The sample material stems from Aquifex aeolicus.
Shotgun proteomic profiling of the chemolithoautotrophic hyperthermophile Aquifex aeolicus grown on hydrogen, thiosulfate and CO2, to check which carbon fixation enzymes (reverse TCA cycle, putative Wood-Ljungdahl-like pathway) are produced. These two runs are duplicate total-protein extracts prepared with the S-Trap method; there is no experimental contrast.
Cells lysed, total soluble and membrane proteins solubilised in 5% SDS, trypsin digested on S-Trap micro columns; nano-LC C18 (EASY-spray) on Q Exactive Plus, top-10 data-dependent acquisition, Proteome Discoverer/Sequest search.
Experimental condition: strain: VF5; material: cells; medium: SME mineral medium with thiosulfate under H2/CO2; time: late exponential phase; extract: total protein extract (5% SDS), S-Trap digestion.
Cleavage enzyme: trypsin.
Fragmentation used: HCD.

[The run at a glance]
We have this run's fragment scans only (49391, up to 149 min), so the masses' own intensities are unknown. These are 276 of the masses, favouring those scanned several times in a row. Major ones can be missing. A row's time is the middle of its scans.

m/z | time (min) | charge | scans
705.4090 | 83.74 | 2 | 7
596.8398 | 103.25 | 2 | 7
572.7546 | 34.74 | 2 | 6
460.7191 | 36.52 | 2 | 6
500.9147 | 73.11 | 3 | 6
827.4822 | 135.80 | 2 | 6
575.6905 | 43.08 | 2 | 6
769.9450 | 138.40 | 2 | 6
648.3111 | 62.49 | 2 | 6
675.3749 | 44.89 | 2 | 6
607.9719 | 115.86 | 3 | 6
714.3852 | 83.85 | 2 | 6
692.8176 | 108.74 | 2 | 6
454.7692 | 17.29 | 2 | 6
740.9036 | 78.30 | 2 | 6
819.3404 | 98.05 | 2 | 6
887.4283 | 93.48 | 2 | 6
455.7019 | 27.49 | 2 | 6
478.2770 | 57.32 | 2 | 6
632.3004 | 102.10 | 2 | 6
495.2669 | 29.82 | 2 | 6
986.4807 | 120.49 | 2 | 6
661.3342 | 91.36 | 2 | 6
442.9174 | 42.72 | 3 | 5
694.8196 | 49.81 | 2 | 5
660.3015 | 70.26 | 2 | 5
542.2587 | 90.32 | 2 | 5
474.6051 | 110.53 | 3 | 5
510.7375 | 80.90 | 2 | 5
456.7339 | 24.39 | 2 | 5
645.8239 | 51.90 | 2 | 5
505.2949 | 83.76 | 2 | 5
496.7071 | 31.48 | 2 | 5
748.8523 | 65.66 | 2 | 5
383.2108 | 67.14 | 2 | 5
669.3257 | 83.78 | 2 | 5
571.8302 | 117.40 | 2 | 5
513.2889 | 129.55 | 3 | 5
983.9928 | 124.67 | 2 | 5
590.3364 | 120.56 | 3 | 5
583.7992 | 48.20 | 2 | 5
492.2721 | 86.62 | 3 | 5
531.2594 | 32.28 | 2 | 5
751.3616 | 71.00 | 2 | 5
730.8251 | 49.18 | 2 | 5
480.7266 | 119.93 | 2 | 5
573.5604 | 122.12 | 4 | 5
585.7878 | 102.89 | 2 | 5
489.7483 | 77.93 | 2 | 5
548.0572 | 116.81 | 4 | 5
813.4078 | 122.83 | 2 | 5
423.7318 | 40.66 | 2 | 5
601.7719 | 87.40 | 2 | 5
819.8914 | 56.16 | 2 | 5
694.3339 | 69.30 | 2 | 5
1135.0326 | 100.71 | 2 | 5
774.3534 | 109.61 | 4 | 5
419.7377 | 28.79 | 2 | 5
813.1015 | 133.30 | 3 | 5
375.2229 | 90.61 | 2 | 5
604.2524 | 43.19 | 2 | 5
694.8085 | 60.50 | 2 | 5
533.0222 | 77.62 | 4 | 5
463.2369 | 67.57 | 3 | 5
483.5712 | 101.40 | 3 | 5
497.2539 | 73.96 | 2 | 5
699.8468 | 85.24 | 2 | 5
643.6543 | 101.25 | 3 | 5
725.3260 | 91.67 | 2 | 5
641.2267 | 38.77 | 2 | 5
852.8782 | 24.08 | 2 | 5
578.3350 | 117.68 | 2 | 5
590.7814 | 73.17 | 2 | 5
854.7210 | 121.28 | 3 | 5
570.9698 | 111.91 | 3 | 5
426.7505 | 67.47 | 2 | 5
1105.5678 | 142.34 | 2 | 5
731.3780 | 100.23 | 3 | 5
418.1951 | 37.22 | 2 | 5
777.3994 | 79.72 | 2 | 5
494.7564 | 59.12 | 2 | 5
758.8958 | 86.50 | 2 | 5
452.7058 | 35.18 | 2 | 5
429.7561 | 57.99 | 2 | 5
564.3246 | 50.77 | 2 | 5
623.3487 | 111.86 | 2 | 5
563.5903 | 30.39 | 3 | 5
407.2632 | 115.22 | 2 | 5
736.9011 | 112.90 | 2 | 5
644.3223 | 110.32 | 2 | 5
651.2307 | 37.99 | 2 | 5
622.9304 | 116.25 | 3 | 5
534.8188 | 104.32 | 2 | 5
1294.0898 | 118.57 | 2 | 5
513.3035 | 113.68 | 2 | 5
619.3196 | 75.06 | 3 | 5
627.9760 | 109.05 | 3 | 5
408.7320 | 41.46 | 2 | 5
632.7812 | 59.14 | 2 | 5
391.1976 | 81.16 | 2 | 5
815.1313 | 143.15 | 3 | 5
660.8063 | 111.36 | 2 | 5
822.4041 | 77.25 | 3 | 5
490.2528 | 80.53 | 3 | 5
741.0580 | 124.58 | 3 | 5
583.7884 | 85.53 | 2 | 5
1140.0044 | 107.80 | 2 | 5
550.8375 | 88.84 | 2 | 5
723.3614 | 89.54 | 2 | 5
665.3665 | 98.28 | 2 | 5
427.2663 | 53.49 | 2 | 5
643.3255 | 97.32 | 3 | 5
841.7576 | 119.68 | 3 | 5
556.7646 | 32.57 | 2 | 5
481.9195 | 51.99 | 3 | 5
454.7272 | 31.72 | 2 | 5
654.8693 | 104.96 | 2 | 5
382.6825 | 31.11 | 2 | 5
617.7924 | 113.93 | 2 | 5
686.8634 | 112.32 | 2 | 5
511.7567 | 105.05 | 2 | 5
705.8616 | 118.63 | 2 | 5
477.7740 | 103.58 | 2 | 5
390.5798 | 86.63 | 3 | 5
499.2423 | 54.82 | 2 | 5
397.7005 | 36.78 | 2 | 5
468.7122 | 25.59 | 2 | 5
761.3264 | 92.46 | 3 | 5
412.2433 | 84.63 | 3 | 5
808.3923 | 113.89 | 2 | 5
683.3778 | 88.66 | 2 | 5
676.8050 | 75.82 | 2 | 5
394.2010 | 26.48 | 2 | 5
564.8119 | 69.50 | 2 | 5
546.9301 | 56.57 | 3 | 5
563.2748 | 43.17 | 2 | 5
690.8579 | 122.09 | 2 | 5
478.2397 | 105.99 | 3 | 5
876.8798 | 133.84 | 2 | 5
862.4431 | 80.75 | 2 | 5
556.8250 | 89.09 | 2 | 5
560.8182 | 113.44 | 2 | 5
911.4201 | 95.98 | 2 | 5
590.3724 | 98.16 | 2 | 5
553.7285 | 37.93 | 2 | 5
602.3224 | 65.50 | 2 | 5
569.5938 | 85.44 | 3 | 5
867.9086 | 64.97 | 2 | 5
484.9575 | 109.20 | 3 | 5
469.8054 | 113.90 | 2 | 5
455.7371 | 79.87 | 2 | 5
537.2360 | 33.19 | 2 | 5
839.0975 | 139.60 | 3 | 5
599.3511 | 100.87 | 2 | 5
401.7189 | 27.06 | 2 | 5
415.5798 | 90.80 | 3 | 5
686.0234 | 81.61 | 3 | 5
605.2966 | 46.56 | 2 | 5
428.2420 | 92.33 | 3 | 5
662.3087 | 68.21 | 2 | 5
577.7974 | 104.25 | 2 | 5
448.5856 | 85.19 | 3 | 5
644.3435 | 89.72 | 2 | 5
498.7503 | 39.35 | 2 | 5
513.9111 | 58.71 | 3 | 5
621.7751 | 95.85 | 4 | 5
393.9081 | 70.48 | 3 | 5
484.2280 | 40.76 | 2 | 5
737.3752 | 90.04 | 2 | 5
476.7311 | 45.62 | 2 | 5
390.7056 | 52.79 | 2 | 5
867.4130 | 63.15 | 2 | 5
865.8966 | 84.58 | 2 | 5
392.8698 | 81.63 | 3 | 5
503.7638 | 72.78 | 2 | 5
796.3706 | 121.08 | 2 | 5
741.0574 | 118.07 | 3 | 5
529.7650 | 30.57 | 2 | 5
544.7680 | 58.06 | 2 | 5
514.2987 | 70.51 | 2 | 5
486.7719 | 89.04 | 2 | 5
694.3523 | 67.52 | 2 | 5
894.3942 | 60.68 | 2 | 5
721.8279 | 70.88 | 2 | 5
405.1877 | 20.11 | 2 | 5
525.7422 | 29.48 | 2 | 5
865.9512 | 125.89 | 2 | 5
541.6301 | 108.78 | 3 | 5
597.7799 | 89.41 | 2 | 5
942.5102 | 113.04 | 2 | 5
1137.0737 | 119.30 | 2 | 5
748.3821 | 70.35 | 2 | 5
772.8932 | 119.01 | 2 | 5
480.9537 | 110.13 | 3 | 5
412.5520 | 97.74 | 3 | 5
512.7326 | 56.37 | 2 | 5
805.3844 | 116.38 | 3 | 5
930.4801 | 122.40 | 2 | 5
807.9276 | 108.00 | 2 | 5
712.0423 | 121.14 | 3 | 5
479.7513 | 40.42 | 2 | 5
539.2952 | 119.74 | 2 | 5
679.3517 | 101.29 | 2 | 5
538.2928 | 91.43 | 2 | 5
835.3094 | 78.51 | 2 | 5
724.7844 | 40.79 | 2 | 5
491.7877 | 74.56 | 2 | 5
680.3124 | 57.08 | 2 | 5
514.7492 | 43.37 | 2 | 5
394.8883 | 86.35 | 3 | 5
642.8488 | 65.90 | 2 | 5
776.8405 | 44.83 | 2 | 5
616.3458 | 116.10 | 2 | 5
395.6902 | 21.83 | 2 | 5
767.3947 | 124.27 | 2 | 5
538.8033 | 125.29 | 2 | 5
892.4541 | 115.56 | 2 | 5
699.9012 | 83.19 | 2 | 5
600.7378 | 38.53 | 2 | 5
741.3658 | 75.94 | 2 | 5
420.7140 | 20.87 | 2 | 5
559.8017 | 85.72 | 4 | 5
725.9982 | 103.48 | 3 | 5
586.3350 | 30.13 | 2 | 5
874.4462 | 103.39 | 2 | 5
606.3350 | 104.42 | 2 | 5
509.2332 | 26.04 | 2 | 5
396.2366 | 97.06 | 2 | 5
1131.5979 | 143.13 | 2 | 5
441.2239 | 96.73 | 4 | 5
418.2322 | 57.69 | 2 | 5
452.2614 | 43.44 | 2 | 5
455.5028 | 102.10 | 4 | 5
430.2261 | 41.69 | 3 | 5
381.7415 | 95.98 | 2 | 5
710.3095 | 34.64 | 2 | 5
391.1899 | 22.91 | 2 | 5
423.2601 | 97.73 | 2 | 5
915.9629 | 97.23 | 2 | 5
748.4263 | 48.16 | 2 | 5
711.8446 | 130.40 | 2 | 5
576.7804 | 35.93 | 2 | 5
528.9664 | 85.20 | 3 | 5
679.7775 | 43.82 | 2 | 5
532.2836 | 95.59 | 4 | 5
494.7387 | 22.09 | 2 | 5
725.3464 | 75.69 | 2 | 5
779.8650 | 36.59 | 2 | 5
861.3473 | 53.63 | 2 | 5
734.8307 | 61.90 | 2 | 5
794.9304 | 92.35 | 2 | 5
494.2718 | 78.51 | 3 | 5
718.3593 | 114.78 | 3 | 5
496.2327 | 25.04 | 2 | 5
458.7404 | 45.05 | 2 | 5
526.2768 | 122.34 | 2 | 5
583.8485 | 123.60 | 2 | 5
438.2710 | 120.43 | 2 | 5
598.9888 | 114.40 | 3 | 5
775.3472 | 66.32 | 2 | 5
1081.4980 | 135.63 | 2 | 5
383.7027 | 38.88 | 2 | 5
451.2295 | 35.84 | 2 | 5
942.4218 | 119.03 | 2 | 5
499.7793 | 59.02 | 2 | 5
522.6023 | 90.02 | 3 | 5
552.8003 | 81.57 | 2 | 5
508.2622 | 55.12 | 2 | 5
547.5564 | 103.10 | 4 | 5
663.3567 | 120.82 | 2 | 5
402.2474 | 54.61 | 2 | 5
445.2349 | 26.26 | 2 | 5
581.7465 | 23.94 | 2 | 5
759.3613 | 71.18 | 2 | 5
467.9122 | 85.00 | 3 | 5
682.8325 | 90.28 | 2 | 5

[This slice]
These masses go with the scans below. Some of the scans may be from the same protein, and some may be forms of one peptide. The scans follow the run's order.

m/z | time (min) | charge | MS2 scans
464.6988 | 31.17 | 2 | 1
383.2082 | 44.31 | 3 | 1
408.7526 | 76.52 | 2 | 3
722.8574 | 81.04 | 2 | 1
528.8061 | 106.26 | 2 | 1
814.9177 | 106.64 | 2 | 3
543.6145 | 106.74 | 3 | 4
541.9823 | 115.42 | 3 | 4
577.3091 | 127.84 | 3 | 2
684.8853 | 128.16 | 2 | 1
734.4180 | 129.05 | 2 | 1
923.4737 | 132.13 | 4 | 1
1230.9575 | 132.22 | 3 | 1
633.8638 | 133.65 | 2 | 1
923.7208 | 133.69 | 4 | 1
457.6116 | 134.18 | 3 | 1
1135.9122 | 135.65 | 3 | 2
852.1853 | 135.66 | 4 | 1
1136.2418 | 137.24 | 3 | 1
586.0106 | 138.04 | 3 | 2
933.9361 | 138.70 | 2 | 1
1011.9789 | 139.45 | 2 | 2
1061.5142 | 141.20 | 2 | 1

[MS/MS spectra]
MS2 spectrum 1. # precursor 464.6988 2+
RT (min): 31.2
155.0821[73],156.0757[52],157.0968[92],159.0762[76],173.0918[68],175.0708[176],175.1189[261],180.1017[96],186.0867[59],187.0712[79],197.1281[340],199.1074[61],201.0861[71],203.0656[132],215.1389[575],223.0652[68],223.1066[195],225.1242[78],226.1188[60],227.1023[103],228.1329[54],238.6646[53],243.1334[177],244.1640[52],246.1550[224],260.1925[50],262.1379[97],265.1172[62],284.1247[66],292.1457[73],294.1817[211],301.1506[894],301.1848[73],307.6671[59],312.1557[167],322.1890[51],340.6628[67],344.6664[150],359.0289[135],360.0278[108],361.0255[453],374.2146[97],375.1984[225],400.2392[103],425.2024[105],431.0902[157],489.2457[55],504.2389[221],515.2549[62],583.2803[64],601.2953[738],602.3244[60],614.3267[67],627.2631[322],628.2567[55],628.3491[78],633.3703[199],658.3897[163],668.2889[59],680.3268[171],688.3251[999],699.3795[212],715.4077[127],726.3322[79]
Best candidate: DSVSDYDK
Certainty: uncertain, 60%
Other possibilities: something else [uncertain, 40%]
Peak labels:
* 262.14 = y2
* 425.20 = y3
* 627.26 = y5
* 726.33 = y6
* 203.07 = b2
* 284.12 = b3-H2O
* 175.07 = a2

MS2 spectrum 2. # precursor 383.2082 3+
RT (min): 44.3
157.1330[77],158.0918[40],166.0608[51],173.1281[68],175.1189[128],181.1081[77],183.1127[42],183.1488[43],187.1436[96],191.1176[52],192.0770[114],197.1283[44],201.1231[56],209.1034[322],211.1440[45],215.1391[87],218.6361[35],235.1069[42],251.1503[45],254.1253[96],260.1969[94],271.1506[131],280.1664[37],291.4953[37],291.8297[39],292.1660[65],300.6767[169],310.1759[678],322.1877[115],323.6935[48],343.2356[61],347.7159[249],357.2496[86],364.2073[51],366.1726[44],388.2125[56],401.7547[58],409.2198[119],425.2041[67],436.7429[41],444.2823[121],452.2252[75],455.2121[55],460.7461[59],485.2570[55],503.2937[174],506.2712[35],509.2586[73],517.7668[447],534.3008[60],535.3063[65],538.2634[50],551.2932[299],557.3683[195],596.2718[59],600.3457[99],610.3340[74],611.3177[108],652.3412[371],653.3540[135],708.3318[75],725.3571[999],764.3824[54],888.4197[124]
Best candidate: INRPLEDYK
Certainty: secure, 99%
Peak labels:
* 310.18 = y2
* 425.20 = y3
* 764.38 = y6
* 460.75 = y7(2+)
* 517.77 = y8(2+)
* 292.17 = y2-H2O
* 509.26 = y8-NH3(2+)

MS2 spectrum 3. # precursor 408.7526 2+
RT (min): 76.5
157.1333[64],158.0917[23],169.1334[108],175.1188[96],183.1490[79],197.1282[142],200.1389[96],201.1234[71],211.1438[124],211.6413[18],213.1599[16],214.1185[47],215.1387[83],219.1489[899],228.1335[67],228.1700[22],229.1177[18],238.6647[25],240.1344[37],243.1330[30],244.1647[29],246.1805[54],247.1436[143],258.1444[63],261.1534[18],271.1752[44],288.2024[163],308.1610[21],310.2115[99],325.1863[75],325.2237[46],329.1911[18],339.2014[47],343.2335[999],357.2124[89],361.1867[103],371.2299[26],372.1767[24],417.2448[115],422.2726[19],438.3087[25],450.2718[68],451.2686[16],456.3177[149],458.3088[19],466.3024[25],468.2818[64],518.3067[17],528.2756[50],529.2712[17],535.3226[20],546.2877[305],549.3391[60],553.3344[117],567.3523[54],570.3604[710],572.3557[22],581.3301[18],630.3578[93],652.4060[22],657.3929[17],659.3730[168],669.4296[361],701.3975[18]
Best candidate: FVNLPVK
Certainty: secure, 98%
Peak labels:
* 246.18 = y2
* 343.23 = y3
* 456.32 = y4
* 570.36 = y5
* 669.43 = y6
* 247.14 = b2
* 361.19 = b3
* 228.17 = y2-H2O
* 325.22 = y3-H2O
* 438.31 = y4-H2O
* 553.33 = y5-NH3
* 652.41 = y6-NH3
* 219.15 = a2
* 169.13 = internal PV-CO
* 183.15 = internal LP-CO
* 197.13 = internal PV
* 200.14 = internal NL-CO
* 211.14 = internal LP
* 214.12 = internal VN
* 228.13 = internal NL
* 310.21 = internal LPV
* 325.19 = internal NLP

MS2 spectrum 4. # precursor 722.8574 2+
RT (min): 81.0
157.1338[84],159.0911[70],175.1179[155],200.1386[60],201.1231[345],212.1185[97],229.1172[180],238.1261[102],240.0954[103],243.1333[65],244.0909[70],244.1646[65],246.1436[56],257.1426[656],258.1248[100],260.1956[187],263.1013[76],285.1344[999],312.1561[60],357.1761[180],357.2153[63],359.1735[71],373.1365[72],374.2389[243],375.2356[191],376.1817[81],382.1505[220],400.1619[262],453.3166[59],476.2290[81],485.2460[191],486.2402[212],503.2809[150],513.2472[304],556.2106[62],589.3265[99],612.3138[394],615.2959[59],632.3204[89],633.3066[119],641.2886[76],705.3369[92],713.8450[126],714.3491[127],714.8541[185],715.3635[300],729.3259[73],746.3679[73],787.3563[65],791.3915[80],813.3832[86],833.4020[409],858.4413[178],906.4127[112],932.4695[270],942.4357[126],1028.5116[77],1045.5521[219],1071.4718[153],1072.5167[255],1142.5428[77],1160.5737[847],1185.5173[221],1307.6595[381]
Best candidate: HFDLVSNEENLK
Certainty: secure, 99%
Peak labels:
* 260.20 = y2
* 374.24 = y3
* 503.28 = y4
* 632.32 = y5
* 746.37 = y6
* 833.40 = y7
* 932.47 = y8
* 1045.55 = y9
* 1160.57 = y10
* 1307.66 = y11
* 285.13 = b2
* 400.16 = b3
* 513.25 = b4
* 612.31 = b5
* 813.38 = b7
* 942.44 = b8
* 1071.47 = b9
* 1185.52 = b10
* 357.22 = y3-NH3
* 615.30 = y5-NH3
* 1028.51 = y9-NH3
* 382.15 = b3-H2O
* 641.29 = b11-NH3(2+)
* 257.14 = a2
* 713.85 = prec-H2O(2+)
* 714.35 = prec-NH3(2+)
* 201.12 = internal DL-CO
* 229.12 = internal DL
* 244.09 = internal NE
* 263.10 = internal FD
* 357.18 = internal ENL
* 373.14 = internal NEE
* 714.85 = prec-NH3(2+) M+1

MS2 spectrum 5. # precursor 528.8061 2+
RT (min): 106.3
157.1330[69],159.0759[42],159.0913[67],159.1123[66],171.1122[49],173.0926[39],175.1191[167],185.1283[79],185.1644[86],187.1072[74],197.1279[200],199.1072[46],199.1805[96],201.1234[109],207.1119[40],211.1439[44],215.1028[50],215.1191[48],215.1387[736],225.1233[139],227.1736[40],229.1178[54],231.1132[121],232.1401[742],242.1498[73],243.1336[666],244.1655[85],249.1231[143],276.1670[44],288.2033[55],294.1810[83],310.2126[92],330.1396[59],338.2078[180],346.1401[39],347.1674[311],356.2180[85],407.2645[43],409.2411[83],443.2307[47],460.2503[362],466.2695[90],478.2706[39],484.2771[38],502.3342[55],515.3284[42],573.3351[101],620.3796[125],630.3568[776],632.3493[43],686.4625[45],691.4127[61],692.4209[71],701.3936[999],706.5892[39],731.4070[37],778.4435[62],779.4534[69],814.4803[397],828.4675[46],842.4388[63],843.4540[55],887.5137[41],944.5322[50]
Best candidate: ELIAGIIN[Deamidated]GR
Certainty: secure, 99%
Peak labels:
* 175.12 = y1
* 232.14 = y2
* 347.17 = y3
* 460.25 = y4
* 573.34 = y5
* 630.36 = y6
* 701.39 = y7
* 814.48 = y8
* 243.13 = b2
* 356.22 = b3
* 484.28 = b5
* 330.14 = y3-NH3
* 225.12 = b2-H2O
* 338.21 = b3-H2O
* 409.24 = b4-H2O
* 466.27 = b5-H2O
* 215.14 = a2
* 157.13 = internal IA-CO
* 171.11 = internal GI
* 185.13 = internal IA
* 199.18 = internal LI-CO
* 201.12 = internal IN[Deamidated]-CO
* 227.17 = internal LI
* 229.12 = internal IN[Deamidated]
* 242.15 = internal IAG

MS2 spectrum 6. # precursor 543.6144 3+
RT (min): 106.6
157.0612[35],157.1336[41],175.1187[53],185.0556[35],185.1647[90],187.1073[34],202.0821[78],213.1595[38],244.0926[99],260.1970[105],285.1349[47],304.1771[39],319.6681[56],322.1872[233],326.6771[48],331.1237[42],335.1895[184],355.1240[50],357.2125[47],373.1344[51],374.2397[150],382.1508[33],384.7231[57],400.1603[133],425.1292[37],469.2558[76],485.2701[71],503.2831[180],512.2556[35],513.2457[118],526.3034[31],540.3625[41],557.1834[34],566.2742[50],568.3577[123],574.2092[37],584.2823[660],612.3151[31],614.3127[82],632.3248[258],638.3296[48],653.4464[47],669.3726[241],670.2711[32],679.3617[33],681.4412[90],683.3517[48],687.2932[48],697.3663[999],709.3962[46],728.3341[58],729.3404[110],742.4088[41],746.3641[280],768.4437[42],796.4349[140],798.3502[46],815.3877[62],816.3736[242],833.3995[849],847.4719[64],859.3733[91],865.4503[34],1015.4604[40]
Compared with scan 4, this peptide measures about 184.12 Da heavier. The peaks in common include scan 4's y2, y3, y4, y5, y6 and y7. Moved by the same mass: that scan's b2 to 469.26 (b4 here), b3 to 584.28 (b5 here), b4 to 697.37 (b6 here), b5 to 796.43 (b7 here).
Best candidate: ALHFDLVSNEENLK
Certainty: secure, 99%
Peak labels:
* 260.20 = y2
* 374.24 = y3
* 503.28 = y4
* 632.32 = y5
* 746.36 = y6
* 833.40 = y7
* 322.19 = b3
* 469.26 = b4
* 584.28 = b5
* 697.37 = b6
* 796.43 = b7
* 357.21 = y3-NH3
* 485.27 = y4-H2O
* 614.31 = y5-H2O
* 729.34 = y6-NH3
* 815.39 = y7-H2O
* 816.37 = y7-NH3
* 304.18 = b3-H2O
* 566.27 = b5-H2O
* 679.36 = b6-H2O
* 865.45 = b8-H2O
* 157.13 = a2
* 669.37 = a6
* 768.44 = a7
* 185.16 = internal LV-CO
* 187.11 = internal VS
* 202.08 = internal SN
* 213.16 = internal LV
* 244.09 = internal NE
* 285.13 = internal HF
* 331.12 = internal SNE
* 355.12 = internal NEE-H2O
* 373.13 = internal NEE
* 400.16 = internal HFD
* 513.25 = internal LHFD

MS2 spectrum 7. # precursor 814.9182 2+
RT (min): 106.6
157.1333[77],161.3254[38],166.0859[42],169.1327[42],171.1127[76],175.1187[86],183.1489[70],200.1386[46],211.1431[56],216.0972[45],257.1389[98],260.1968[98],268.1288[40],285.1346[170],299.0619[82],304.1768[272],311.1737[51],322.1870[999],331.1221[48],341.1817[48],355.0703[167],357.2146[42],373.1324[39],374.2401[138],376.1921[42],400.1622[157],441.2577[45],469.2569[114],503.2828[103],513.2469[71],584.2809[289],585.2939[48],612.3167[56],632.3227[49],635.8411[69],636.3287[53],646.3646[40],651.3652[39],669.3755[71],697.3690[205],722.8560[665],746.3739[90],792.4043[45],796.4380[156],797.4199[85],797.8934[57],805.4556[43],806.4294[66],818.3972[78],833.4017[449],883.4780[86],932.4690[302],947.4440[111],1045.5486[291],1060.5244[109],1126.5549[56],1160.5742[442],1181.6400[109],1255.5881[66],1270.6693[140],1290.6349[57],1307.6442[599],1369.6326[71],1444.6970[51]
The same neutral mass as scan 6, in a different charge state and at about the same time. Shared peaks include that scan's b6, b7, y2, y3, y4, y5, y6 and y7.
Best candidate: ALHFDLVSNEENLK
Certainty: secure, 99%
Peak labels:
* 260.20 = y2
* 374.24 = y3
* 503.28 = y4
* 632.32 = y5
* 746.37 = y6
* 833.40 = y7
* 932.47 = y8
* 1045.55 = y9
* 1160.57 = y10
* 1307.64 = y11
* 1444.70 = y12
* 722.86 = y12(2+)
* 322.19 = b3
* 469.26 = b4
* 584.28 = b5
* 697.37 = b6
* 796.44 = b7
* 883.48 = b8
* 1126.55 = b10
* 1255.59 = b11
* 1369.63 = b12
* 357.21 = y3-NH3
* 1290.63 = y11-NH3
* 304.18 = b3-H2O
* 157.13 = a2
* 441.26 = a4
* 669.38 = a6
* 257.14 = internal HF-CO
* 285.13 = internal HF
* 331.12 = internal SNE
* 373.13 = internal NEE
* 400.16 = internal HFD
* 513.25 = internal LHFD

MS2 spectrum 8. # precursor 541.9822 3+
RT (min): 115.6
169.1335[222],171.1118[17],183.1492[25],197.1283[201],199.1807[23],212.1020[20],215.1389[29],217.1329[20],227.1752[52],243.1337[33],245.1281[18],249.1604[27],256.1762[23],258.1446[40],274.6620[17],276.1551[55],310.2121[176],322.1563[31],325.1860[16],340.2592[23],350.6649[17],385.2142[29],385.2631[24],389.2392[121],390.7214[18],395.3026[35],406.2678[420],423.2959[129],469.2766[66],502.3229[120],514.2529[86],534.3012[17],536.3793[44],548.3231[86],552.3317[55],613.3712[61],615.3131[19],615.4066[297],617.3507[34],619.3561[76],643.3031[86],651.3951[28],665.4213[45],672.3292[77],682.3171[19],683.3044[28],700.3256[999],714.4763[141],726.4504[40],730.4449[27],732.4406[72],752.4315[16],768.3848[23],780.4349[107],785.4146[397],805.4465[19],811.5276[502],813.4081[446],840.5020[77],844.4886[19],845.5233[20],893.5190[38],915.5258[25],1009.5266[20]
Best candidate: RVEEEGLPVIILEK
Certainty: secure, 99%
Peak labels:
* 276.16 = y2
* 389.24 = y3
* 502.32 = y4
* 615.41 = y5
* 714.48 = y6
* 811.53 = y7
* 406.27 = y7(2+)
* 256.18 = b2
* 643.30 = b5
* 322.16 = b5(2+)
* 700.33 = b6
* 350.66 = b6(2+)
* 813.41 = b7
* 1009.53 = b9
* 258.14 = y2-H2O
* 682.32 = b6-H2O
* 683.30 = b6-NH3
* 615.31 = a5
* 672.33 = a6
* 785.41 = a7
* 169.13 = internal PV-CO
* 171.11 = internal GL
* 197.13 = internal PV
* 199.18 = internal II-CO
* 215.14 = internal LE-CO
* 227.18 = internal II
* 243.13 = internal LE
* 310.21 = internal LPV
* 340.26 = internal IIL
* 423.30 = internal LPVI
* 536.38 = internal PVIIL
* 665.42 = internal PVIILE

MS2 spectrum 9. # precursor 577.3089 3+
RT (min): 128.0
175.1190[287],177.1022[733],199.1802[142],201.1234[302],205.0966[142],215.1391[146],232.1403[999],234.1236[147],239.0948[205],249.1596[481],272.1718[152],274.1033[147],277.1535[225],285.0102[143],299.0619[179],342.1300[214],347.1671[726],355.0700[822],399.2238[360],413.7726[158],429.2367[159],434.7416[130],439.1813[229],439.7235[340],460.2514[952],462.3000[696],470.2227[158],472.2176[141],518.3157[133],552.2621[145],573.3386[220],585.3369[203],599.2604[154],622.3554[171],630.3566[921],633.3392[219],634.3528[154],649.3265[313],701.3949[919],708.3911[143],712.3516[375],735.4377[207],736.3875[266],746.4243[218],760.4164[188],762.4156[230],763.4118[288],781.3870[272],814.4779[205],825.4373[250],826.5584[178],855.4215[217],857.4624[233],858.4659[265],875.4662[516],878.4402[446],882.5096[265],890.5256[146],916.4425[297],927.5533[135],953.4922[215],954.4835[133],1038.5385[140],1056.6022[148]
Against scan 5, this peptide measures about 673.31 Da heavier. Recurring here: that scan's y1, y2, y3, y4, y5, y6, y7 and y8. Moved by the same mass: that scan's b2 to 916.44 (b8 here).
Best candidate: GFPEDKELIAGIIN[Deamidated]GR
Certainty: secure, 99%
Peak labels:
* 175.12 = y1
* 232.14 = y2
* 347.17 = y3
* 460.25 = y4
* 573.34 = y5
* 630.36 = y6
* 701.39 = y7
* 814.48 = y8
* 927.55 = y9
* 1056.60 = y10
* 763.41 = y14(2+)
* 205.10 = b2
* 916.44 = b8
* 399.22 = y8-NH3(2+)
* 177.10 = a2
* 342.13 = internal PED
* 470.22 = internal PEDK
* 712.35 = internal PEDKEL

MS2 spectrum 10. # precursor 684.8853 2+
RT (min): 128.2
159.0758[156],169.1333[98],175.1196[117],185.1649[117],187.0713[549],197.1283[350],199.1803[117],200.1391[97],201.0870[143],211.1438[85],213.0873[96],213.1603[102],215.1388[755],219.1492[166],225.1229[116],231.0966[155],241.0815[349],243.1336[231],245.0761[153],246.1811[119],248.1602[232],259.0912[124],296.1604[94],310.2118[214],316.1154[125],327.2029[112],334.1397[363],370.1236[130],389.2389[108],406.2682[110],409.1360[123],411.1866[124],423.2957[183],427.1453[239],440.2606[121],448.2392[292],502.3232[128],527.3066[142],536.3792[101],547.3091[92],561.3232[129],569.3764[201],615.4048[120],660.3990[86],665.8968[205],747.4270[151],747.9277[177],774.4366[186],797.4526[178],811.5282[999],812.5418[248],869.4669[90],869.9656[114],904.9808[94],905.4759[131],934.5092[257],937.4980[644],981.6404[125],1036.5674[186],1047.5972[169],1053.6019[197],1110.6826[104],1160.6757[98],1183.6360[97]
Compared with scan 8, the neutral mass is about 255.17 Da lighter. The peaks in common include that scan's y3, y4, y5, y7 and y7(2+).
Best candidate: EEEGLPVIILEK
Certainty: secure, 99%
Peak labels:
* 389.24 = y3
* 502.32 = y4
* 615.40 = y5
* 811.53 = y7
* 406.27 = y7(2+)
* 981.64 = y9
* 1110.68 = y10
* 259.09 = b2
* 241.08 = b2-H2O
* 370.12 = b3-H2O
* 427.15 = b4-H2O
* 231.10 = a2
* 310.21 = internal LPV
* 316.12 = internal EEG
* 423.30 = internal LPVI
* 536.38 = internal PVIIL

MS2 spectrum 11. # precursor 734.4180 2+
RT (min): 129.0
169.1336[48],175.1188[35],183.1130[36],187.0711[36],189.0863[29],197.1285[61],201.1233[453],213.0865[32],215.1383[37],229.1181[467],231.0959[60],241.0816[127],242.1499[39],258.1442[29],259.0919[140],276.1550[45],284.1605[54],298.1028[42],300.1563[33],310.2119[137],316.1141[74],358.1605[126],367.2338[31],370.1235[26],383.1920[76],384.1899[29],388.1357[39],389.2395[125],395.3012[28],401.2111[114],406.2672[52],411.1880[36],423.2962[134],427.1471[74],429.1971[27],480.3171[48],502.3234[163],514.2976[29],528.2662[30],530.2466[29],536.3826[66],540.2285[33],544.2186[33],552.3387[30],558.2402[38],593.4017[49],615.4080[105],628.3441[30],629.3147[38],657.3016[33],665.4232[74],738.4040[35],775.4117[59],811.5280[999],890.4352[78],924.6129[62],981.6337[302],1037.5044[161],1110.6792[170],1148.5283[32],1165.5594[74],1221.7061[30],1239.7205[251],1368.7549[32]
Relative to scan 10, the neutral mass is about 99.07 Da heavier. The peaks in common include that scan's y3, y4, y5, y7, y7(2+), y9 and y10. Moved by the same mass: scan 10's b2 to 358.16 (b3 here).
Best candidate: VEEEGLPVIILEK
Certainty: secure, 99%
Peak labels:
* 276.16 = y2
* 389.24 = y3
* 502.32 = y4
* 615.41 = y5
* 811.53 = y7
* 406.27 = y7(2+)
* 924.61 = y8
* 981.63 = y9
* 1110.68 = y10
* 1239.72 = y11
* 1368.75 = y12
* 229.12 = b2
* 358.16 = b3
* 258.14 = y2-H2O
* 1221.71 = y11-H2O
* 201.12 = a2
* 169.13 = internal PV-CO
* 187.07 = internal EG
* 197.13 = internal PV
* 231.10 = internal EE-CO
* 241.08 = internal EE-H2O
* 259.09 = internal EE
* 298.10 = internal EEG-H2O
* 300.16 = internal EGL
* 310.21 = internal LPV
* 316.11 = internal EEG
* 367.23 = internal GLPV
* 370.12 = internal EEE-H2O
* 388.14 = internal EEE
* 423.30 = internal LPVI
* 429.20 = internal EEGL
* 536.38 = internal PVIIL
* 665.42 = internal PVIILE

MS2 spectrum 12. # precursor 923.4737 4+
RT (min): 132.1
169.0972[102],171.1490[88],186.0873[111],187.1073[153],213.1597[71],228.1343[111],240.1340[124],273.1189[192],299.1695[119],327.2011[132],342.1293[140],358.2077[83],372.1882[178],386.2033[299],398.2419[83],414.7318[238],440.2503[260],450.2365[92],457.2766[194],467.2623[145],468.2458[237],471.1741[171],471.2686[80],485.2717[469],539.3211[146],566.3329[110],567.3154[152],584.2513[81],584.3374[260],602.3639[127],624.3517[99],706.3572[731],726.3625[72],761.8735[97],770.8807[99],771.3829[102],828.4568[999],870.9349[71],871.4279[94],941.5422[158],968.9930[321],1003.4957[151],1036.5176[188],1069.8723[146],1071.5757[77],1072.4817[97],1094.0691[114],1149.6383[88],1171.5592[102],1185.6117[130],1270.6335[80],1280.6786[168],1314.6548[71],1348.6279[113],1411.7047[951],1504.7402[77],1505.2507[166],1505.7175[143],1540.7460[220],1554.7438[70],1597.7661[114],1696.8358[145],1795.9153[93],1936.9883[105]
Best candidate: VSANLVVSNSC[Carbamidomethyl]PLYHLPVTVEPEDELPEGLKER
Certainty: secure, 99%
Peak labels:
* 602.36 = y5
* 828.46 = y7
* 414.73 = y7(2+)
* 941.54 = y8
* 471.27 = y8(2+)
* 1185.61 = y10
* 1314.65 = y11
* 1411.70 = y12
* 706.36 = y12(2+)
* 1540.75 = y13
* 770.88 = y13(2+)
* 870.93 = y15(2+)
* 1936.99 = y17
* 968.99 = y17(2+)
* 1094.07 = y19(2+)
* 1280.68 = y22(2+)
* 1003.50 = y26(3+)
* 1036.52 = y27(3+)
* 187.11 = b2
* 372.19 = b4
* 485.27 = b5
* 584.34 = b6
* 1504.74 = b14
* 761.87 = y13-H2O(2+)
* 169.10 = b2-H2O
* 240.13 = b3-H2O
* 467.26 = b5-H2O
* 468.25 = b5-NH3
* 566.33 = b6-H2O
* 567.32 = b6-NH3
* 457.28 = a5
* 186.09 = internal AN
* 213.16 = internal LV
* 228.13 = internal NL
* 273.12 = internal SAN
* 299.17 = internal ANL
* 327.20 = internal NLV
* 342.13 = internal PED
* 386.20 = internal SANL
* 398.24 = internal ANLV
* 471.17 = internal EPED
* 624.35 = internal PLYHL
* 771.38 = y13(2+) M+1

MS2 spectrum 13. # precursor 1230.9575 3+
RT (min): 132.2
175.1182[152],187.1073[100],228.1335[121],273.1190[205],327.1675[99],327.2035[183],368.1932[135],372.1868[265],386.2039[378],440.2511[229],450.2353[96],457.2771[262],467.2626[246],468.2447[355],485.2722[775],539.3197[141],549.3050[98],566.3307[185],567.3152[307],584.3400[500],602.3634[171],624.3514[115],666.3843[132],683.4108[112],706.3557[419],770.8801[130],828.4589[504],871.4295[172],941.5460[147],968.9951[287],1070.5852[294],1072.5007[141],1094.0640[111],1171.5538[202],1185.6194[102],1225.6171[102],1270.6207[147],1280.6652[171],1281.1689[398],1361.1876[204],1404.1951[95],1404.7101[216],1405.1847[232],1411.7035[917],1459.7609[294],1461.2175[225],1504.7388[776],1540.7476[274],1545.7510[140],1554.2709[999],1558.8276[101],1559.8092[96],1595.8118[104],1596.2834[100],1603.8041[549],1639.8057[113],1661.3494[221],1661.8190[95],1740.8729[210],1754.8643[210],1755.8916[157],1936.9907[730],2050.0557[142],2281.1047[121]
The same neutral mass as scan 12, in a different charge state and at about the same time. Shared peaks include scan 12's y12, y12(2+), y13, y13(2+), y17, y17(2+), y19(2+) and y22(2+).
Best candidate: VSANLVVSNSC[Carbamidomethyl]PLYHLPVTVEPEDELPEGLKER
Certainty: secure, 99%
Peak labels:
* 175.12 = y1
* 602.36 = y5
* 828.46 = y7
* 941.55 = y8
* 1070.59 = y9
* 1185.62 = y10
* 1411.70 = y12
* 706.36 = y12(2+)
* 1540.75 = y13
* 770.88 = y13(2+)
* 1639.81 = y14
* 1740.87 = y15
* 1936.99 = y17
* 969.00 = y17(2+)
* 2050.06 = y18
* 1094.06 = y19(2+)
* 1280.67 = y22(2+)
* 1404.20 = y24(2+)
* 1461.22 = y25(2+)
* 1554.27 = y27(2+)
* 1603.80 = y28(2+)
* 187.11 = b2
* 372.19 = b4
* 485.27 = b5
* 584.34 = b6
* 683.41 = b7
* 1504.74 = b14
* 1754.86 = b16
* 1545.75 = y27-NH3(2+)
* 467.26 = b5-H2O
* 468.24 = b5-NH3
* 566.33 = b6-H2O
* 567.32 = b6-NH3
* 666.38 = b7-NH3
* 457.28 = a5
* 228.13 = internal NL
* 273.12 = internal SAN
* 327.20 = internal NLV
* 386.20 = internal SANL
* 624.35 = internal PLYHL
* 1281.17 = y22(2+) M+1

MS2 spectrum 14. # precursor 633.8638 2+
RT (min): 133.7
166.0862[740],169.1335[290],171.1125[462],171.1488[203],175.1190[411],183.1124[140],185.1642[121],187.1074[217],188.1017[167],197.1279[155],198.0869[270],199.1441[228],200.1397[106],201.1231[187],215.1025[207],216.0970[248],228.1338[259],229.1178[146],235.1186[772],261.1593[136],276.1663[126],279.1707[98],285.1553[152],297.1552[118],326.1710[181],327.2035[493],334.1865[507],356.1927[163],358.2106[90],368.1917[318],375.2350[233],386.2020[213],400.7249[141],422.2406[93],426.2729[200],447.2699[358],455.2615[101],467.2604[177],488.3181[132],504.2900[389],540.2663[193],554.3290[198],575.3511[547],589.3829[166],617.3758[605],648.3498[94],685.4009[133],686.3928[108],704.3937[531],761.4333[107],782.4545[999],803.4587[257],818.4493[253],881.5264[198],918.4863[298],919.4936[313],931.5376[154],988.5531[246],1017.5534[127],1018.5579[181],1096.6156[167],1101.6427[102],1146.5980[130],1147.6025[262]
Best candidate: GINTVPHVIGLF
Certainty: secure, 99%
Peak labels:
* 166.09 = y1
* 279.17 = y2
* 685.40 = y6
* 782.45 = y7
* 881.53 = y8
* 1096.62 = y10
* 171.11 = b2
* 285.16 = b3
* 386.20 = b4
* 818.45 = b8
* 931.54 = b9
* 988.55 = b10
* 1101.64 = b11
* 261.16 = y2-H2O
* 368.19 = b4-H2O
* 467.26 = b5-H2O
* 400.72 = b8-H2O(2+)
* 358.21 = a4
* 334.19 = internal VPH
* 447.27 = internal PHVI
* 504.29 = internal PHVIG
* 617.38 = internal PHVIGL

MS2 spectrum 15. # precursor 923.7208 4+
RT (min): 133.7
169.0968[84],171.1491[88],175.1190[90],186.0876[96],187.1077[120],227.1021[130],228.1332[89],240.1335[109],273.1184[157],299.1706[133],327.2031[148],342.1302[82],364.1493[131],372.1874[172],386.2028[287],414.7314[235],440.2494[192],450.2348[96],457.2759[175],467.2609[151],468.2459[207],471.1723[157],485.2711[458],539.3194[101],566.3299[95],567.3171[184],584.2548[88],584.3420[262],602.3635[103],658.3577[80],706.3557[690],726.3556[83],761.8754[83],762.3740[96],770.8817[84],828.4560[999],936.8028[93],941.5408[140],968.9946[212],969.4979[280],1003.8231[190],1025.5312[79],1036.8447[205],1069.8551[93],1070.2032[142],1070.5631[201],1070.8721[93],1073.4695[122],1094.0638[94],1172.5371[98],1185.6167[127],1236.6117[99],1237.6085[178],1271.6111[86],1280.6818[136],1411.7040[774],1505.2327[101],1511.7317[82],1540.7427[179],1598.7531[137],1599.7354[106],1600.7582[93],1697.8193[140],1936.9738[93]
Relative to scan 12, the neutral mass is about 0.99 Da heavier. The peaks in common include scan 12's y12, y12(2+), y13, y13(2+), y17, y17(2+), y19(2+) and y22(2+). Moved by the same mass, divided by the ion's charge: scan 12's y26(3+) to 1003.82, y27(3+) to 1036.84.
Best candidate: VSANLVVSN[Deamidated]SC[Carbamidomethyl]PLYHLPVTVEPEDELPEGLKER
Certainty: favoured, 70%
Other possibilities: VSANLVVSNSC[Carbamidomethyl]PLYHLPVTVEPEDELPEGLKER at M+1 [outside chance, 25%]
Peak labels (top candidate):
* 175.12 = y1
* 602.36 = y5
* 828.46 = y7
* 414.73 = y7(2+)
* 941.54 = y8
* 1185.62 = y10
* 1411.70 = y12
* 706.36 = y12(2+)
* 1540.74 = y13
* 770.88 = y13(2+)
* 1936.97 = y17
* 968.99 = y17(2+)
* 1025.53 = y18(2+)
* 1094.06 = y19(2+)
* 1280.68 = y22(2+)
* 1505.23 = y26(2+)
* 1003.82 = y26(3+)
* 1036.84 = y27(3+)
* 1069.86 = y28(3+)
* 187.11 = b2
* 372.19 = b4
* 485.27 = b5
* 584.34 = b6
* 761.88 = y13-H2O(2+)
* 762.37 = y13-NH3(2+)
* 169.10 = b2-H2O
* 240.13 = b3-H2O
* 467.26 = b5-H2O
* 468.25 = b5-NH3
* 566.33 = b6-H2O
* 567.32 = b6-NH3
* 457.28 = a5
* 186.09 = internal AN
* 227.10 = internal EP
* 228.13 = internal NL
* 273.12 = internal SAN
* 299.17 = internal ANL
* 327.20 = internal NLV
* 342.13 = internal PED
* 386.20 = internal SANL
* 471.17 = internal EPED
* 584.25 = internal PEDEL
* 969.50 = y17(2+) M+1

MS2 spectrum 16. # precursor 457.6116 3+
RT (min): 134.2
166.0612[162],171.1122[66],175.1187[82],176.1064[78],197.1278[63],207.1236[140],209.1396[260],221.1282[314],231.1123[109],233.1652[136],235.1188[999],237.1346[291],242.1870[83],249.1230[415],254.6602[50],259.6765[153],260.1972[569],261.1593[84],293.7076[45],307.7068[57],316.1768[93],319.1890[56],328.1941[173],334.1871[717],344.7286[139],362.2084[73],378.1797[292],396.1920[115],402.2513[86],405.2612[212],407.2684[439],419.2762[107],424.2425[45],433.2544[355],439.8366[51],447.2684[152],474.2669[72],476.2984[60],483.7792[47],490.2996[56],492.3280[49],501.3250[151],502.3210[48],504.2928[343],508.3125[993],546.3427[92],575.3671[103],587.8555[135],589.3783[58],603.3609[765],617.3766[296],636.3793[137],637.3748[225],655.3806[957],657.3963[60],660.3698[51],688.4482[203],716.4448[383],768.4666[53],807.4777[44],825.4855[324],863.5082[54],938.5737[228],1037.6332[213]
Best candidate: VPHVIGLFTFLK
Certainty: secure, 99%
Peak labels:
* 260.20 = y2
* 407.27 = y3
* 508.31 = y4
* 254.66 = y4(2+)
* 655.38 = y5
* 328.19 = y5(2+)
* 768.47 = y6
* 825.49 = y7
* 938.57 = y8
* 1037.63 = y9
* 587.86 = y10(2+)
* 636.38 = y11(2+)
* 197.13 = b2
* 334.19 = b3
* 433.25 = b4
* 546.34 = b5
* 603.36 = b6
* 716.44 = b7
* 863.51 = b8
* 242.19 = y2-H2O
* 490.30 = y4-H2O
* 637.37 = y5-H2O
* 319.19 = y5-H2O(2+)
* 807.48 = y7-H2O
* 316.18 = b3-H2O
* 405.26 = a4
* 575.37 = a6
* 688.45 = a7
* 171.11 = internal IG
* 207.12 = internal PH-CO
* 209.14 = internal HV-CO
* 221.13 = internal FT-CO
* 231.11 = internal FT-H2O
* 233.17 = internal LF-CO
* 235.12 = internal PH
* 237.13 = internal HV
* 249.12 = internal FT
* 261.16 = internal LF
* 362.21 = internal LFT
* 378.18 = internal FTF-H2O
* 396.19 = internal FTF
* 447.27 = internal PHVI
* 504.29 = internal PHVIG
* 617.38 = internal PHVIGL

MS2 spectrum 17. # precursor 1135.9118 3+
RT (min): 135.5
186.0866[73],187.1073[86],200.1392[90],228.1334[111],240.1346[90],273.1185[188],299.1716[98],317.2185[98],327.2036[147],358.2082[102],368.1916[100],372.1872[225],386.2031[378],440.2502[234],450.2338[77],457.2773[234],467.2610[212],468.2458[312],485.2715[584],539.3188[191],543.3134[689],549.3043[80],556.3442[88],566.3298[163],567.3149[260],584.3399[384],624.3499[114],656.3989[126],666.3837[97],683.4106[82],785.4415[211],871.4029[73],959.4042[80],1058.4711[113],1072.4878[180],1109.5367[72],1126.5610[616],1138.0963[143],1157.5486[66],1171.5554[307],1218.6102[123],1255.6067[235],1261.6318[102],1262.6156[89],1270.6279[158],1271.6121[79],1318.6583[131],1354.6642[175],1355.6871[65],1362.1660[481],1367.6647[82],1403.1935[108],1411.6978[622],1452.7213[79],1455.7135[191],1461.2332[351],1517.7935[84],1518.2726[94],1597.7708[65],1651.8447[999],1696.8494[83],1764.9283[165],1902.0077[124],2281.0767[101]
Against scan 13, the neutral mass is about 285.14 Da lighter. Shared peaks include scan 13's b2, b4, b5, b6 and b7. Shifted by that mass: that scan's y5 to 317.22 (y3 here), y7 to 543.31 (y5 here), y8 to 656.40 (y6 here), y9 to 785.44 (y7 here), y12 to 1126.56 (y10 here).
Best candidate: VSANLVVSNSC[Carbamidomethyl]PLYHLPVTVEPEDELPEGLK
Certainty: secure, 99%
Peak labels:
* 317.22 = y3
* 543.31 = y5
* 656.40 = y6
* 785.44 = y7
* 1126.56 = y10
* 1255.61 = y11
* 1354.66 = y12
* 1455.71 = y13
* 1651.84 = y15
* 1764.93 = y16
* 1138.10 = y20(2+)
* 1261.63 = y22(2+)
* 1318.66 = y23(2+)
* 1362.17 = y24(2+)
* 1411.70 = y25(2+)
* 1461.23 = y26(2+)
* 187.11 = b2
* 372.19 = b4
* 485.27 = b5
* 584.34 = b6
* 683.41 = b7
* 1109.54 = y10-NH3
* 1403.19 = y25-NH3(2+)
* 1452.72 = y26-NH3(2+)
* 240.13 = b3-H2O
* 467.26 = b5-H2O
* 468.25 = b5-NH3
* 566.33 = b6-H2O
* 567.31 = b6-NH3
* 666.38 = b7-NH3
* 457.28 = a5
* 556.34 = a6
* 186.09 = internal AN
* 200.14 = internal NL-CO
* 228.13 = internal NL
* 273.12 = internal SAN
* 299.17 = internal ANL
* 327.20 = internal NLV
* 386.20 = internal SANL
* 624.35 = internal PLYHL

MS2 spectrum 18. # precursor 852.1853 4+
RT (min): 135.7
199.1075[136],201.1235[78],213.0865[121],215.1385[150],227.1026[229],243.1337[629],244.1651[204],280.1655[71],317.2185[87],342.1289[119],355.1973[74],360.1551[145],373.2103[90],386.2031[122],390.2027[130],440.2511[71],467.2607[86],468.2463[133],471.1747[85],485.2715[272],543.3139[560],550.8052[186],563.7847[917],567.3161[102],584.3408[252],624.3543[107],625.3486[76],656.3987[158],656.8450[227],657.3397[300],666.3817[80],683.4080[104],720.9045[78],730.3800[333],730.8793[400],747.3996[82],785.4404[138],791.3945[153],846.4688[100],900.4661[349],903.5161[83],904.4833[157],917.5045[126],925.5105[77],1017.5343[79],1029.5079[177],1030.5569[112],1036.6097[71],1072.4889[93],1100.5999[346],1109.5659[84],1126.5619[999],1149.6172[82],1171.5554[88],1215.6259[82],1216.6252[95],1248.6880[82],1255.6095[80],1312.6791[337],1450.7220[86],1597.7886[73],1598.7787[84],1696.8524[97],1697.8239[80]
Same neutral mass as scan 17, in a different charge state and at about the same time. Shared peaks include scan 17's b6, b7, y3, y5, y6, y7, y10 and y11.
Best candidate: VSANLVVSNSC[Carbamidomethyl]PLYHLPVTVEPEDELPEGLK
Certainty: probable, 90%
Peak labels:
* 317.22 = y3
* 543.31 = y5
* 656.40 = y6
* 785.44 = y7
* 900.47 = y8
* 1029.51 = y9
* 1126.56 = y10
* 563.78 = y10(2+)
* 1255.61 = y11
* 485.27 = b5
* 584.34 = b6
* 683.41 = b7
* 467.26 = b5-H2O
* 468.25 = b5-NH3
* 567.32 = b6-NH3
* 666.38 = b7-NH3
* 1017.53 = b19-H2O(2+)
* 199.11 = internal EP-CO
* 201.12 = internal VT
* 215.14 = internal EL-CO
* 227.10 = internal EP
* 243.13 = internal EL
* 342.13 = internal PED
* 386.20 = internal SANL
* 471.17 = internal EPED
* 624.35 = internal PLYHL

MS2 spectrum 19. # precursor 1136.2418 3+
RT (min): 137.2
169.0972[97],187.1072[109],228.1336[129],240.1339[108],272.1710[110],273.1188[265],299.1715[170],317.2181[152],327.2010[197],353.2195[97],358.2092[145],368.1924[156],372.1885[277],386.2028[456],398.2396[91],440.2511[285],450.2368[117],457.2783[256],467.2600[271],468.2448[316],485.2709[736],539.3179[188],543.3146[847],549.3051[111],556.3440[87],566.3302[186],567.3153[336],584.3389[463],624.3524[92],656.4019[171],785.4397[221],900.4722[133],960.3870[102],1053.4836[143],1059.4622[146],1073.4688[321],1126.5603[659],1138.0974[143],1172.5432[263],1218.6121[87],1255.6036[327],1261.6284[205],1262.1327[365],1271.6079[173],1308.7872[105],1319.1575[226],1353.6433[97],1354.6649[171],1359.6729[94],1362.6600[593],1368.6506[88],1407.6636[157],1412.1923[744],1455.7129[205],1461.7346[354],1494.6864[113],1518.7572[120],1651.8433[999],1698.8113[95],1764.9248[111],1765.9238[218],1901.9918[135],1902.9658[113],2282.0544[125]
Relative to scan 17, this peptide measures about 0.99 Da heavier. Shared peaks include that scan's y10, y11, y12, y13, y15, y16, y20(2+) and y22(2+). Shifted by that mass, divided by the ion's charge: scan 17's y23(2+) to 1319.16, y24(2+) to 1362.66, y25(2+) to 1412.19, y26(2+) to 1461.73.
Best candidate: VSANLVVSN[Deamidated]SC[Carbamidomethyl]PLYHLPVTVEPEDELPEGLK
Certainty: secure, 98%
Peak labels:
* 317.22 = y3
* 543.31 = y5
* 656.40 = y6
* 785.44 = y7
* 900.47 = y8
* 1126.56 = y10
* 1255.60 = y11
* 1354.66 = y12
* 1455.71 = y13
* 1651.84 = y15
* 1764.92 = y16
* 1901.99 = y17
* 1138.10 = y20(2+)
* 1261.63 = y22(2+)
* 1319.16 = y23(2+)
* 1362.66 = y24(2+)
* 1412.19 = y25(2+)
* 1461.73 = y26(2+)
* 187.11 = b2
* 372.19 = b4
* 485.27 = b5
* 584.34 = b6
* 1353.64 = y24-H2O(2+)
* 169.10 = b2-H2O
* 240.13 = b3-H2O
* 467.26 = b5-H2O
* 468.24 = b5-NH3
* 566.33 = b6-H2O
* 567.32 = b6-NH3
* 457.28 = a5
* 556.34 = a6
* 228.13 = internal NL
* 273.12 = internal SAN
* 299.17 = internal ANL
* 327.20 = internal NLV
* 386.20 = internal SANL
* 398.24 = internal ANLV
* 624.35 = internal PLYHL
* 1262.13 = y22(2+) M+1
* 1765.92 = y16 M+1

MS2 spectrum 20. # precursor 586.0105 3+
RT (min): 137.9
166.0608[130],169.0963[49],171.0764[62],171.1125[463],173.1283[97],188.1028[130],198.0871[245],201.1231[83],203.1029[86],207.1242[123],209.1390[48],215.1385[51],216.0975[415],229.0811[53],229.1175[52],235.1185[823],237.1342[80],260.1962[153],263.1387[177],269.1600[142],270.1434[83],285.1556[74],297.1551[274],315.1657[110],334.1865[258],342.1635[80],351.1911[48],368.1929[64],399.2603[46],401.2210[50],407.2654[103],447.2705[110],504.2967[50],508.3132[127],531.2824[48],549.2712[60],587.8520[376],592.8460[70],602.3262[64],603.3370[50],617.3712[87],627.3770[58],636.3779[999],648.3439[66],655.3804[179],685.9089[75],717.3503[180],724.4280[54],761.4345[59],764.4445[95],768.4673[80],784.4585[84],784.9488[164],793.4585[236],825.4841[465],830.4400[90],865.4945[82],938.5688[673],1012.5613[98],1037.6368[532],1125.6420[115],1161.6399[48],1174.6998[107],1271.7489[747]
Relative to scan 16, this peptide measures about 385.20 Da heavier. Recurring here: scan 16's y4, y5, y6, y7, y8, y9, y10(2+) and y11(2+).
Best candidate: GINTVPHVIGLFTFLK
Certainty: secure, 99%
Peak labels:
* 260.20 = y2
* 407.27 = y3
* 508.31 = y4
* 655.38 = y5
* 768.47 = y6
* 825.48 = y7
* 938.57 = y8
* 1037.64 = y9
* 1174.70 = y10
* 587.85 = y10(2+)
* 1271.75 = y11
* 636.38 = y11(2+)
* 685.91 = y12(2+)
* 793.46 = y14(2+)
* 171.11 = b2
* 285.16 = b3
* 627.38 = y11-H2O(2+)
* 784.46 = y14-H2O(2+)
* 784.95 = y14-NH3(2+)
* 368.19 = b4-H2O
* 351.19 = b7-H2O(2+)
* 173.13 = internal TV-CO
* 188.10 = internal NT-CO
* 198.09 = internal NT-H2O
* 201.12 = internal TV
* 207.12 = internal PH-CO
* 209.14 = internal HV-CO
* 216.10 = internal NT
* 235.12 = internal PH
* 237.13 = internal HV
* 297.16 = internal NTV-H2O
* 315.17 = internal NTV
* 334.19 = internal VPH
* 447.27 = internal PHVI

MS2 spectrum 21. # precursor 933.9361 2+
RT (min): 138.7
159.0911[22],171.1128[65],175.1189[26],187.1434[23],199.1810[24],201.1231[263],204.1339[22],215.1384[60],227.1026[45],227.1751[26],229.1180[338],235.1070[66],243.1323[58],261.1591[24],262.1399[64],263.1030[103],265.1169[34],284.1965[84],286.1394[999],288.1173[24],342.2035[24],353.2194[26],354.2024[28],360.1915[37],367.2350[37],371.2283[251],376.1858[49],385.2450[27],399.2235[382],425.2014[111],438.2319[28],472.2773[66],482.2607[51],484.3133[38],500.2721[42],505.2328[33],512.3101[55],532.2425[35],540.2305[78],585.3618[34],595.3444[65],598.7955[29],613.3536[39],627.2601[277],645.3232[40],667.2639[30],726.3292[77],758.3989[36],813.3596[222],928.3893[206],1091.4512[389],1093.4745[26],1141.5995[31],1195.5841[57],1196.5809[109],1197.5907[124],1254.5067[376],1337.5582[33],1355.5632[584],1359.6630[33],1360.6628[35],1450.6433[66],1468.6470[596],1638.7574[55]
Best candidate: DLGILTYYDSVSDYDK
Certainty: secure, 99%
Peak labels:
* 262.14 = y2
* 425.20 = y3
* 540.23 = y4
* 627.26 = y5
* 726.33 = y6
* 813.36 = y7
* 928.39 = y8
* 1091.45 = y9
* 1254.51 = y10
* 1355.56 = y11
* 1468.65 = y12
* 1638.76 = y14
* 229.12 = b2
* 286.14 = b3
* 399.22 = b4
* 512.31 = b5
* 613.35 = b6
* 1337.56 = y11-H2O
* 1450.64 = y12-H2O
* 595.34 = b6-H2O
* 758.40 = b7-H2O
* 201.12 = a2
* 371.23 = a4
* 484.31 = a5
* 585.36 = a6
* 171.11 = internal LG
* 187.14 = internal LT-CO
* 199.18 = internal IL-CO
* 215.14 = internal LT
* 227.18 = internal IL
* 265.12 = internal TY
* 284.20 = internal LGI
* 385.25 = internal GILT

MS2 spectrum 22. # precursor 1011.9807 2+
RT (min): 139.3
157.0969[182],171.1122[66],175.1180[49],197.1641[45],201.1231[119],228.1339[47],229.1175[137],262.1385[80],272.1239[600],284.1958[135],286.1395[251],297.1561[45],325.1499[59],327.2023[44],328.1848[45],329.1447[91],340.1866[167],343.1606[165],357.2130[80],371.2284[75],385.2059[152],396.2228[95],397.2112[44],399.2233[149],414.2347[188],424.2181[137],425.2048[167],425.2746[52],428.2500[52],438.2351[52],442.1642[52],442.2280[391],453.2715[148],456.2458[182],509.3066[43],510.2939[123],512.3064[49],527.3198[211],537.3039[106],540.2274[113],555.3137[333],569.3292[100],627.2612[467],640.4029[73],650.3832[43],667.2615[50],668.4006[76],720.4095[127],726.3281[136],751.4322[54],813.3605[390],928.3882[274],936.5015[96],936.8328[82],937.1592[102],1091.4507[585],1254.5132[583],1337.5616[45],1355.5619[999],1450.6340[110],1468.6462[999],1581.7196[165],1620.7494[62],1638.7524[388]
Compared with scan 21, this peptide measures about 156.09 Da heavier. Recurring here: scan 21's y6, y7, y8, y9, y10, y11, y12 and y14. Shifted by that mass: that scan's b2 to 385.21 (b4 here), b3 to 442.23 (b5 here), b4 to 555.31 (b6 here), b5 to 668.40 (b7 here).
Best candidate: GVDLGILTYYDSVSDYDK
Certainty: secure, 99%
Peak labels:
* 262.14 = y2
* 425.20 = y3
* 540.23 = y4
* 627.26 = y5
* 726.33 = y6
* 813.36 = y7
* 928.39 = y8
* 1091.45 = y9
* 1254.51 = y10
* 1355.56 = y11
* 1468.65 = y12
* 1581.72 = y13
* 1638.75 = y14
* 157.10 = b2
* 272.12 = b3
* 385.21 = b4
* 442.23 = b5
* 555.31 = b6
* 668.40 = b7
* 1337.56 = y11-H2O
* 1450.63 = y12-H2O
* 1620.75 = y14-H2O
* 424.22 = b5-H2O
* 537.30 = b6-H2O
* 650.38 = b7-H2O
* 751.43 = b8-H2O
* 357.21 = a4
* 414.23 = a5
* 527.32 = a6
* 640.40 = a7
* 171.11 = internal LG
* 201.12 = internal DL-CO
* 229.12 = internal DL
* 284.20 = internal LGI
* 286.14 = internal DLG
* 328.18 = internal VDL
* 399.22 = internal DLGI

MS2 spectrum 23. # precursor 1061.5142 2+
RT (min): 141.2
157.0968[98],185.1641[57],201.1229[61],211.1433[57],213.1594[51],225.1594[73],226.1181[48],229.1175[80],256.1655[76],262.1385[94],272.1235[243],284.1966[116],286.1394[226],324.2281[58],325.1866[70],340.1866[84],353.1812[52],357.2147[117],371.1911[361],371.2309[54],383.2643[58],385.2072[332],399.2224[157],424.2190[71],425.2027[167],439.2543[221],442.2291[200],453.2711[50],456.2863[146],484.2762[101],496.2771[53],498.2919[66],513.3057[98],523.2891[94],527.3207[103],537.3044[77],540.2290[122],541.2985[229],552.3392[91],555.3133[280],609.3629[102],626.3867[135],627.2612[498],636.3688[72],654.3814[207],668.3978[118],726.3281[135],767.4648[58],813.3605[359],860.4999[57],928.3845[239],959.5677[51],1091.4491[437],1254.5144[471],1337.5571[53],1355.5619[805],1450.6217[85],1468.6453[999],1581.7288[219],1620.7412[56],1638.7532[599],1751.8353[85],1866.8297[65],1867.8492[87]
Against scan 22, this peptide measures about 99.07 Da heavier. Shared peaks include that scan's y7, y8, y9, y10, y11, y12, y13 and y14. Shifted by that mass: that scan's b2 to 256.17 (b3 here), b3 to 371.19 (b4 here), b4 to 484.28 (b5 here), b5 to 541.30 (b6 here), b6 to 654.38 (b7 here).
Best candidate: VGVDLGILTYYDSVSDYDK
Certainty: secure, 99%
Peak labels:
* 262.14 = y2
* 425.20 = y3
* 540.23 = y4
* 627.26 = y5
* 726.33 = y6
* 813.36 = y7
* 928.38 = y8
* 1091.45 = y9
* 1254.51 = y10
* 1355.56 = y11
* 1468.65 = y12
* 1581.73 = y13
* 1638.75 = y14
* 1751.84 = y15
* 157.10 = b2
* 256.17 = b3
* 371.19 = b4
* 484.28 = b5
* 541.30 = b6
* 654.38 = b7
* 767.46 = b8
* 1337.56 = y11-H2O
* 1450.62 = y12-H2O
* 1620.74 = y14-H2O
* 353.18 = b4-H2O
* 523.29 = b6-H2O
* 636.37 = b7-H2O
* 513.31 = a6
* 626.39 = a7
* 201.12 = internal DL-CO
* 229.12 = internal DL
* 272.12 = internal GVD
* 284.20 = internal LGI
* 286.14 = internal DLG
* 385.21 = internal GVDL
* 399.22 = internal DLGI

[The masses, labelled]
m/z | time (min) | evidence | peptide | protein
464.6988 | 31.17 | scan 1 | DSVSDYDK (uncertain) | metE, if the peptide is right
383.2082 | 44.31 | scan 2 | INRPLEDYK | metE
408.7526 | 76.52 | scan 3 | FVNLPVK | metE
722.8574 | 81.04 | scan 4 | HFDLVSNEENLK | metE
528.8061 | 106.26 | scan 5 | ELIAGIIN[Deamidated]GR | metE
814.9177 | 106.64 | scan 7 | ALHFDLVSNEENLK | metE
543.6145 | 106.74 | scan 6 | ALHFDLVSNEENLK | metE
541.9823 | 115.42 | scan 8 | RVEEEGLPVIILEK | metE
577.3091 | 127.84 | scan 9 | GFPEDKELIAGIIN[Deamidated]GR | metE
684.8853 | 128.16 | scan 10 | EEEGLPVIILEK | metE
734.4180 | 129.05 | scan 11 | VEEEGLPVIILEK | metE
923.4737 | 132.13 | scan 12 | VSANLVVSNSC[Carbamidomethyl]PLYHLPVTVEPEDELPEGLKER | metE
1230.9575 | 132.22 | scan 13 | VSANLVVSNSC[Carbamidomethyl]PLYHLPVTVEPEDELPEGLKER | metE
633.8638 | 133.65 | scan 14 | GINTVPHVIGLF | metE
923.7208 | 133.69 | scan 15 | VSANLVVSN[Deamidated]SC[Carbamidomethyl]PLYHLPVTVEPEDELPEGLKER (uncertain) | metE
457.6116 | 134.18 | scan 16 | VPHVIGLFTFLK | metE
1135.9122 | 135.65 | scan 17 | VSANLVVSNSC[Carbamidomethyl]PLYHLPVTVEPEDELPEGLK | metE
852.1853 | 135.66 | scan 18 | VSANLVVSNSC[Carbamidomethyl]PLYHLPVTVEPEDELPEGLK | metE
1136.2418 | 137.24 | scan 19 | VSANLVVSN[Deamidated]SC[Carbamidomethyl]PLYHLPVTVEPEDELPEGLK | metE
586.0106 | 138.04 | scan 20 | GINTVPHVIGLFTFLK | metE
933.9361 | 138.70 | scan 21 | DLGILTYYDSVSDYDK | metE
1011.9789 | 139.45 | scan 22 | GVDLGILTYYDSVSDYDK | metE
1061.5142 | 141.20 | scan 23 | VGVDLGILTYYDSVSDYDK | metE

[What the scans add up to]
- Scans 2, 3, 4, 5, 6, 7, 8, 9, 10, 11, 12, 13, 14, 15, 16, 17, 18, 19, 20, 21, 22 and 23: 17 peptides of 5-methyltetrahydropteroyltriglutamate--homocysteine methyltransferase (metE, O67606). These scans cover residues 127-135, 141-156, 163-176, 238-277, 283-298 and 318-350 of its 761 residues. Scan 1 may belong here too.